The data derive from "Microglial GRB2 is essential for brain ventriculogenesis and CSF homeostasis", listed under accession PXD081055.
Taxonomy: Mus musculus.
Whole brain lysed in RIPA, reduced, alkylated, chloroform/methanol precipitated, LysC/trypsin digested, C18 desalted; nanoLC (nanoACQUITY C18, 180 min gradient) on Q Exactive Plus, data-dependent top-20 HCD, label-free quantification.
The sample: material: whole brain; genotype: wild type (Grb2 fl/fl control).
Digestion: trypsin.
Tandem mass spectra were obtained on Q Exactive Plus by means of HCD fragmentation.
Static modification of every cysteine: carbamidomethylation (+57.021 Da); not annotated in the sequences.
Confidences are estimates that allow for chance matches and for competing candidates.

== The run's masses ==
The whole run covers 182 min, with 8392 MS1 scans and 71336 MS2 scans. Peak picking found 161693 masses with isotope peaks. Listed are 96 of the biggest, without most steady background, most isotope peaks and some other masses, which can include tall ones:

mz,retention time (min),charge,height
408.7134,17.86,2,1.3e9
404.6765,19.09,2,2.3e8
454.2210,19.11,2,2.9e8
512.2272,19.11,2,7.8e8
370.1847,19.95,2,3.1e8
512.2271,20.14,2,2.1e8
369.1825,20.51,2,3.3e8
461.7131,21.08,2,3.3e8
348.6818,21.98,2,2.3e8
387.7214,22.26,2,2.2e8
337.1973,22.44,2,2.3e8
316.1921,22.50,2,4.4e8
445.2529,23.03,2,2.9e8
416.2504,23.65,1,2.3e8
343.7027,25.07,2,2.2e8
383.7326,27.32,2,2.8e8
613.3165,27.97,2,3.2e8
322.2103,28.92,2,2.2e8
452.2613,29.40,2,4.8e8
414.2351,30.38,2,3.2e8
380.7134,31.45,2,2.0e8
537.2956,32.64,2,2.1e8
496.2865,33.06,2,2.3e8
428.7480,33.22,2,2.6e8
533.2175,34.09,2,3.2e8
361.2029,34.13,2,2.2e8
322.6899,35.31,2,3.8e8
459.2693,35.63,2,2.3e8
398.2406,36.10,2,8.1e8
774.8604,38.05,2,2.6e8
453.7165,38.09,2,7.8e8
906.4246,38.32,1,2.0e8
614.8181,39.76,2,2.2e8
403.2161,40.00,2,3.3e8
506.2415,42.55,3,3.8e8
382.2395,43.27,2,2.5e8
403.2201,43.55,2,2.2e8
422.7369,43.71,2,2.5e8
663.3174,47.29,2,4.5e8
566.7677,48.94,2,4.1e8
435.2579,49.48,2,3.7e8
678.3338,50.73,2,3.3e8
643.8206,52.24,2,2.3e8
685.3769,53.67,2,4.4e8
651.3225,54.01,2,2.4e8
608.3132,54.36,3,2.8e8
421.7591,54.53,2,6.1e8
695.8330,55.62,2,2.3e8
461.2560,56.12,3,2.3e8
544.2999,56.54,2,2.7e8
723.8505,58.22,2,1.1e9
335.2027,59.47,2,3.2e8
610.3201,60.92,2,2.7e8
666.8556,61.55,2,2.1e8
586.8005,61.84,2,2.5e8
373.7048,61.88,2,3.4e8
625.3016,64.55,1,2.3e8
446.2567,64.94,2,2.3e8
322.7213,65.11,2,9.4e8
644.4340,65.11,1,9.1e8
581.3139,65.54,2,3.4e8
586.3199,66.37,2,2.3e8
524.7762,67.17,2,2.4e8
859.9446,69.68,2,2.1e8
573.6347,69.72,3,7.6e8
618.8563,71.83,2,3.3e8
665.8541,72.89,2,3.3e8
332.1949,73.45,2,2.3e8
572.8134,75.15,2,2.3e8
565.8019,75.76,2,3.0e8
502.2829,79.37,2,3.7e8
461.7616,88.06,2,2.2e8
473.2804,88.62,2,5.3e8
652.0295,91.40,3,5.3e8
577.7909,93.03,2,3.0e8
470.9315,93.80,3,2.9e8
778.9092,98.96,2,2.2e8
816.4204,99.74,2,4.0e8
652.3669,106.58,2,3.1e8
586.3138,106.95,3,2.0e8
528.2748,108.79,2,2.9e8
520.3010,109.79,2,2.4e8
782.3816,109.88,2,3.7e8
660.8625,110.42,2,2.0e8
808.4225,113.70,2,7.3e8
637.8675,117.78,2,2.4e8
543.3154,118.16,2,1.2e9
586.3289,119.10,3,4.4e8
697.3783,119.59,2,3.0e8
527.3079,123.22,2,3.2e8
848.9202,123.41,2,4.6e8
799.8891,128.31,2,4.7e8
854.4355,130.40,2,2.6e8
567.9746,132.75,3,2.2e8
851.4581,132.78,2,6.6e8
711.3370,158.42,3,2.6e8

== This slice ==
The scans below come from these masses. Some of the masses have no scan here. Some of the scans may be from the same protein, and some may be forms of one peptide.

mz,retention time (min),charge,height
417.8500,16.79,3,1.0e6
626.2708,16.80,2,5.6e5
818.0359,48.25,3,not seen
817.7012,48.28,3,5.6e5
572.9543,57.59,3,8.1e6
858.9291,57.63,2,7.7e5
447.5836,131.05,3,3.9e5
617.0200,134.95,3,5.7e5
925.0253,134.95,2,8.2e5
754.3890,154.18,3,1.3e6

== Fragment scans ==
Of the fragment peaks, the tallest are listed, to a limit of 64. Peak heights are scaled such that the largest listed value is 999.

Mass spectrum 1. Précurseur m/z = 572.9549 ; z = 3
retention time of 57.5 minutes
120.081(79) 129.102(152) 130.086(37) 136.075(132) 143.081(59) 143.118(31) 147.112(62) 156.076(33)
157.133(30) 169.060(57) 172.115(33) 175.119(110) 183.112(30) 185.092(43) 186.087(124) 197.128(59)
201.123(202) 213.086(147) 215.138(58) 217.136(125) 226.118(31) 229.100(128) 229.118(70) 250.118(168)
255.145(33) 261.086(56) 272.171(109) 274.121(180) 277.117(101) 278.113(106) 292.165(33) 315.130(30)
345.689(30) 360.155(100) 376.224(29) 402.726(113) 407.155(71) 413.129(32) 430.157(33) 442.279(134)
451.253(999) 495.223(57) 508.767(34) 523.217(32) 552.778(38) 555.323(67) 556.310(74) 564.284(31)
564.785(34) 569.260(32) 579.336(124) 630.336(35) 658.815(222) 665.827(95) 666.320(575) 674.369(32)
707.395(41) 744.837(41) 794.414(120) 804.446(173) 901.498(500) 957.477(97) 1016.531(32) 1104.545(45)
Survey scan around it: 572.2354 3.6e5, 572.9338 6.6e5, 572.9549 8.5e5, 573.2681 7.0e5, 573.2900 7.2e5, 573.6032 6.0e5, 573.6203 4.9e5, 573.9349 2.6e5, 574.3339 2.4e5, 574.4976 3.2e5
Ranked matches:
* AAMLGQEDPPQHGLPR (prob. 99%)
From: Fatty acid synthase (Fasn, P19096)
Annotation: 143.08: b2, 175.12: y1, 185.09: internal DP-CO, 186.09: internal GQ, 213.09: internal DP, 226.12: internal PQ, 255.15: y2-NH3, 272.17: y2, 274.12: b3, 315.13: internal GQE, 345.69: y6-NH3^2, 402.73: y7^2, 430.16: internal GQED, 442.28: y4, 451.25: y8^2, 508.77: y9^2, 564.28: y10-H2O^2, 564.79: y10-H2O^2 13C, 579.34: y5, 630.34: internal PPQHGL, 665.83: y12^2, 707.40: y6, 804.45: y7, 901.50: y8, 1016.53: y9
Probably co-isolated: VEGDPDFYKPGSSYR (3+, m/z 572.93): 229.12: b2, 666.32: y6, 794.41: y7, 957.48: y8, 1104.55: y9

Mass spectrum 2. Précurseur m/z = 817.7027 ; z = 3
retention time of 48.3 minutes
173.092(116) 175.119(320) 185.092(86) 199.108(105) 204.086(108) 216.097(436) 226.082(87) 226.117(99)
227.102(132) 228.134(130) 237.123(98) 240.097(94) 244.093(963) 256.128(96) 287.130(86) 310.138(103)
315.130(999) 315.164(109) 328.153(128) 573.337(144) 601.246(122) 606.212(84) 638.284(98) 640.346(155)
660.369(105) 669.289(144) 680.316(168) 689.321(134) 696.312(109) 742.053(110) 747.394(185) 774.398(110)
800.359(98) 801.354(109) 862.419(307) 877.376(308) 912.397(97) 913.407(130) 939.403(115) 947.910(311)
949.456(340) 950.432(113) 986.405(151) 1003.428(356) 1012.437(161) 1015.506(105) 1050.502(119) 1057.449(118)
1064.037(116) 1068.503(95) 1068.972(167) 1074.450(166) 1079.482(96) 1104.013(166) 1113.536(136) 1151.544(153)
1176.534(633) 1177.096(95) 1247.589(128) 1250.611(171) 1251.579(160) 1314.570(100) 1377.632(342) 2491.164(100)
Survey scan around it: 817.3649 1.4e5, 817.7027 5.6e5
Ranked matches:
* HTGM(+15.99)ASIDSSAPETTSDSSPTLSR (prob. 90%)
From: Zinc finger SWIM domain-containing protein 8 (Zswim8, Q3UHH1)
Annotation: 175.12: y1, 256.13: internal SAP, 573.34: y5, 601.25: b6, 660.37: y6, 680.32: y13-H2O^2, 689.32: y13^2, 696.31: b7-H2O, 747.39: y7, 862.42: y8, 949.46: y9, 1003.43: b10, 1050.50: y10, 1074.45: b11, 1151.54: y11, 1377.63: y13

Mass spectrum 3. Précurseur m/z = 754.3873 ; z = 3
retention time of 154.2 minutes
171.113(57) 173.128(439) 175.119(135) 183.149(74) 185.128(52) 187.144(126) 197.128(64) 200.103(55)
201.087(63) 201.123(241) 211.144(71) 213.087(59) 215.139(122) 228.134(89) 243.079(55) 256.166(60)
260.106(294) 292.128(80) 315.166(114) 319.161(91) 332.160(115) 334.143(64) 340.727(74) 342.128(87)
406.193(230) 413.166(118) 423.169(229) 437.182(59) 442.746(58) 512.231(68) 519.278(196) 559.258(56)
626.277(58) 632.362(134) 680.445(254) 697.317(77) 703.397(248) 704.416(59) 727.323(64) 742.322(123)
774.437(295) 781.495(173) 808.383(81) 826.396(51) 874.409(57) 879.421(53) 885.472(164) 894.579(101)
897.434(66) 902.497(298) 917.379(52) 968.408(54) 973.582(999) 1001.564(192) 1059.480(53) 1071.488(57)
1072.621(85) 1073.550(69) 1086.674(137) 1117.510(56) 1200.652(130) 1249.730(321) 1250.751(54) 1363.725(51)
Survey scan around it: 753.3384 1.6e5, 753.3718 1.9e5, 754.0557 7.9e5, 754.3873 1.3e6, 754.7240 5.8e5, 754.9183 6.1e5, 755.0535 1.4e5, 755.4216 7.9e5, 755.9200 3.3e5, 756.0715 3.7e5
Ranked matches: unidentified
Seems to contain ions of: SINPDEAVAYGAAVQAAILSGDK (3+, m/z 754.06): 201.12: b2, 315.17: b3, 319.16: y3, 406.19: y4, 519.28: y5, 632.36: y6, 703.40: y7, 727.32: b7, 774.44: y8, 826.40: b8, 897.43: b9, 902.50: y9, 1001.56: y10, 1117.51: b11, 1200.65: y13, 1363.73: y14

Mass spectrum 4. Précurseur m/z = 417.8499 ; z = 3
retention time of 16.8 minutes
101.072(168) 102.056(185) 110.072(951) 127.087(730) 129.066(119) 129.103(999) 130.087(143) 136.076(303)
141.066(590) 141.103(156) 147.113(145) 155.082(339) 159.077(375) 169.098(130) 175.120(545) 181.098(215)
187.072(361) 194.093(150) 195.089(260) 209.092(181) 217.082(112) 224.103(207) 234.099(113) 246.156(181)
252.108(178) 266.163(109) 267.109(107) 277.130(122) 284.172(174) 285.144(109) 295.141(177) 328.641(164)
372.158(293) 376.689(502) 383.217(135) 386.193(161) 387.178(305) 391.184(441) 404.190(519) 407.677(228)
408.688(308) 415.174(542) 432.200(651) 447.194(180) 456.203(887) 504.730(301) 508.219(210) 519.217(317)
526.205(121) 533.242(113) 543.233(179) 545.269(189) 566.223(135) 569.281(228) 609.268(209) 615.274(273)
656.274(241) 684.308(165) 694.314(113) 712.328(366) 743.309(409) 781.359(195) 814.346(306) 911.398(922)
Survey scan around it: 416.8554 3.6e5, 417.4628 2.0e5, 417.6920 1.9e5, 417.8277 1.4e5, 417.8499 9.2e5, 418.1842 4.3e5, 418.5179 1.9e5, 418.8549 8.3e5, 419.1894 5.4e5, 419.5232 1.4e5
Ranked matches:
* ADGPPASHDGGDR (prob. 99%)
From: TBC1 domain family member 10B (Tbc1d10b, Q8BHL3)
Annotation: 110.07: immonium H, 159.08: a2, 175.12: y1, 187.07: b2, 328.64: y6^2, 372.16: y7^2, 404.19: y4, 407.68: y8^2, 447.19: y9-H2O^2, 456.20: y9^2, 504.73: y10^2, 508.22: internal PASHD, 519.22: y5, 533.24: y11^2, 656.27: y6, 743.31: y7, 814.35: y8, 911.40: y9

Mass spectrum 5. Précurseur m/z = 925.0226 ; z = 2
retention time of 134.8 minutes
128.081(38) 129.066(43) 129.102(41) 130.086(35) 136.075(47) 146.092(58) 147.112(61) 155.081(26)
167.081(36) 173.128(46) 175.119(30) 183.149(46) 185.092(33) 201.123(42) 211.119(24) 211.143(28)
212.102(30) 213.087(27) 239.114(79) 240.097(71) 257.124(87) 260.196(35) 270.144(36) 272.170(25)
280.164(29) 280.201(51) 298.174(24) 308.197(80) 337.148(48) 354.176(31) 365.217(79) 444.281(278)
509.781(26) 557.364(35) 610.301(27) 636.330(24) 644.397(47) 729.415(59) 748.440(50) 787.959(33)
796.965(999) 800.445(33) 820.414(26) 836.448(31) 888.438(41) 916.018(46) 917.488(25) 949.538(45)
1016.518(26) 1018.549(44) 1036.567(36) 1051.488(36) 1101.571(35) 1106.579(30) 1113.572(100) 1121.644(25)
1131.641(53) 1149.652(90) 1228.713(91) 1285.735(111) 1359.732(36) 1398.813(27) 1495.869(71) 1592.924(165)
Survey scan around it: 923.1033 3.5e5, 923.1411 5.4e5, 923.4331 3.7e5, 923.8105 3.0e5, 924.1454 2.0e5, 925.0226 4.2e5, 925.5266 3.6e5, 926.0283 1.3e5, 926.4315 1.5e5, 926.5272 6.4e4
Ranked matches:
* QQPPLGPSSSLLSLPSLK (prob. 99%)
From: TBC1 domain family member 10B (Tbc1d10b, Q8BHL3)
Annotation: 129.10: y1-H2O, 130.09: y1-NH3, 147.11: y1, 155.08: internal GP, 167.08: internal PS-H2O, 173.13: internal SL-CO, 183.15: internal PL-CO, 185.09: internal PS, 201.12: internal SL, 211.14: internal PL, 239.11: b2-H2O, 240.10: b2-NH3, 257.12: b2, 260.20: y2, 280.16: internal SLP-H2O, 298.17: internal SLP, 308.20: internal PPL, 337.15: b3-NH3, 354.18: b3, 365.22: internal PPLG, 444.28: y4, 557.36: y5, 644.40: y6, 748.44: y15^2, 787.96: y16-H2O^2, 796.97: y16^2, 916.02: prec-H2O^2, 1228.71: y12, 1285.74: y13, 1398.81: y14, 1495.87: y15, 1592.92: y16

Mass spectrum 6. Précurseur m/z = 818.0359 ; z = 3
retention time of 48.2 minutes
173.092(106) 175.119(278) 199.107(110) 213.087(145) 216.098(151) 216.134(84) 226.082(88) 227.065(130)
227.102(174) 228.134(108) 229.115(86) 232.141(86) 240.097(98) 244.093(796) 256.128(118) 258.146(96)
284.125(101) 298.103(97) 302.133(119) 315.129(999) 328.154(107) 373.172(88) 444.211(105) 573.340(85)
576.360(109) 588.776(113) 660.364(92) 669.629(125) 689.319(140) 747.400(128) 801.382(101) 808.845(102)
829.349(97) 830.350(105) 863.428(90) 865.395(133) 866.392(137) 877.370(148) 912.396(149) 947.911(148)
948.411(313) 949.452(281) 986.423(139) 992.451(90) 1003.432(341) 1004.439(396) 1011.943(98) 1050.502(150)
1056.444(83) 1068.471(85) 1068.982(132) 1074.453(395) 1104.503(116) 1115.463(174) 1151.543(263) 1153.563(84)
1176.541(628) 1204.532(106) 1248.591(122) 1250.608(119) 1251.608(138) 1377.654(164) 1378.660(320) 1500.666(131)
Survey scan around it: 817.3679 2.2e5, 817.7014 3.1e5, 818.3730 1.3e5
Ranked matches:
* HTGM(+15.99)ASIDSSAPETTSDSSPTLSR with an M+1 precursor (prob. 90%)
From: Zinc finger SWIM domain-containing protein 8 (Zswim8, Q3UHH1)
Annotation: 175.12: y1, 213.09: b4-H2O^2, 256.13: internal SAP, 373.17: internal SSPT, 573.34: y5, 660.36: y6, 689.32: y13^2, 747.40: y7, 829.35: b8, 830.35: b8 13C, 949.45: y9, 1003.43: b10, 1004.44: b10 13C, 1050.50: y10, 1056.44: b11-H2O, 1074.45: b11, 1151.54: y11, 1377.65: y13, 1378.66: y13 13C

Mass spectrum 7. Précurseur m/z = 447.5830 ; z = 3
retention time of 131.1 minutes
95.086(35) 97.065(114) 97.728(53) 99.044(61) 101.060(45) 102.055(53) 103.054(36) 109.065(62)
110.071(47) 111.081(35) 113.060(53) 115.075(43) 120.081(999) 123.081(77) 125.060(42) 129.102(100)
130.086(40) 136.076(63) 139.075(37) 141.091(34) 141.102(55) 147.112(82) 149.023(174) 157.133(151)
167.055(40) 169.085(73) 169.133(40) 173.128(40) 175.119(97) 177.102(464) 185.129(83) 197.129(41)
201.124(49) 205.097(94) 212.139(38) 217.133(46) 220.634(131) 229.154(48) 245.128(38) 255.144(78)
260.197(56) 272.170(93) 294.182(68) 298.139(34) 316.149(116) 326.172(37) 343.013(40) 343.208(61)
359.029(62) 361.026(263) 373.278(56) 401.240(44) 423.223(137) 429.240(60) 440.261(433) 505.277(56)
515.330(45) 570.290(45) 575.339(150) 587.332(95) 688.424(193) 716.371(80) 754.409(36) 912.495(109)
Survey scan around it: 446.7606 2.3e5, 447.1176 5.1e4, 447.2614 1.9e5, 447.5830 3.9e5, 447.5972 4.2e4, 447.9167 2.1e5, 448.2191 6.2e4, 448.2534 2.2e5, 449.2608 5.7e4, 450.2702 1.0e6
Ranked matches:
* ALFPPVEFPAPR (prob. 99%)
From: Fatty acid synthase (Fasn, P19096)
Annotation: 102.06: immonium E, 120.08: immonium F, 157.13: a2, 169.13: internal PV-CO, 175.12: y1, 185.13: b2, 197.13: internal PV, 217.13: internal FP-CO, 220.63: y4^2, 245.13: internal FP, 255.14: y2-NH3, 272.17: y2, 294.18: internal PPV, 326.17: internal PVE, 343.21: y3, 423.22: internal PPVE, 440.26: y4, 505.28: y9^2, 570.29: y10-NH3^2, 587.33: y5, 716.37: y6, 754.41: b7, 912.50: y8

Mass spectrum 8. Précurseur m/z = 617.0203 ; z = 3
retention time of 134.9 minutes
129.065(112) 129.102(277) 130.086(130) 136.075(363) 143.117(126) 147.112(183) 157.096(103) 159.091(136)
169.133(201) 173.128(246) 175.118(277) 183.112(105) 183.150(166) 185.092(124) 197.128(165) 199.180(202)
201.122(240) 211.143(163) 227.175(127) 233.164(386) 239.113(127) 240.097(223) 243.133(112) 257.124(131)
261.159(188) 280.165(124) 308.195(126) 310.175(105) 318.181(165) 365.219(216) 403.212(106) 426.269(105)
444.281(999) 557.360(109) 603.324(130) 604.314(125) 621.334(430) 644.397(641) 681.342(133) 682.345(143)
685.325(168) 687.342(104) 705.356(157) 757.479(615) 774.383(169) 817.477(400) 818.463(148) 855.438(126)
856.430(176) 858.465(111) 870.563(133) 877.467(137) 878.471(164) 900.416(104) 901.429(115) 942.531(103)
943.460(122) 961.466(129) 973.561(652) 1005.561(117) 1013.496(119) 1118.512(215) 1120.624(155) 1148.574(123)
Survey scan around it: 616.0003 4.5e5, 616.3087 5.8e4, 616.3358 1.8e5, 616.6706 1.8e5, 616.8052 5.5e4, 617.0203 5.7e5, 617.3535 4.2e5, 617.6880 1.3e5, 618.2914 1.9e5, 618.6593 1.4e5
The same neutral mass as scan 5, at another charge and at about the same time. Shared peaks include scan 5's b2, y1, y4, y5 and y6.
Ranked matches:
* QQPPLGPSSSLLSLPSLK (prob. 90%)
From: TBC1 domain family member 10B (Tbc1d10b, Q8BHL3)
Annotation: 129.10: y1-H2O, 130.09: y1-NH3, 147.11: y1, 239.11: b2-H2O, 240.10: b2-NH3, 257.12: b2, 308.20: internal PPL, 365.22: internal PPLG, 426.27: y4-H2O, 444.28: y4, 557.36: y5, 603.32: b6-H2O, 621.33: b6, 644.40: y6, 757.48: y7, 870.56: y8, 961.47: b10-H2O

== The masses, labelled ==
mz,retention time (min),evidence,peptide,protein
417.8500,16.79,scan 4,ADGPPASHDGGDR,Tbc1d10b
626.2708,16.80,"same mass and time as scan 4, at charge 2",ADGPPASHDGGDR,Tbc1d10b
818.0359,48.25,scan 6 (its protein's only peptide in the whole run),HTGM(+15.99)ASIDSSAPETTSDSSPTLSR with an M+1 precursor,Zswim8 (rests on one peptide)
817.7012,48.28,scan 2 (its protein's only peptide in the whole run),HTGM(+15.99)ASIDSSAPETTSDSSPTLSR,Zswim8 (rests on one peptide)
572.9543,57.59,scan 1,AAMLGQEDPPQHGLPR,Fasn
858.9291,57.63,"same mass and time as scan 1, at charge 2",AAMLGQEDPPQHGLPR,Fasn
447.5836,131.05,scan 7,ALFPPVEFPAPR,Fasn
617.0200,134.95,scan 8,QQPPLGPSSSLLSLPSLK,Tbc1d10b
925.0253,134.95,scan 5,QQPPLGPSSSLLSLPSLK,Tbc1d10b
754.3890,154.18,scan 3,not assigned,-

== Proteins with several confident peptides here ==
- Scans 1 and 7: 2 peptides of Fatty acid synthase (Fasn, P19096). These scans cover residues 814-825 and 1160-1175 of its 2504 residues.
- Scans 4, 5 and 8: 2 peptides of TBC1 domain family member 10B (Tbc1d10b, Q8BHL3). These scans cover residues 635-652 and 775-787 of its 798 residues.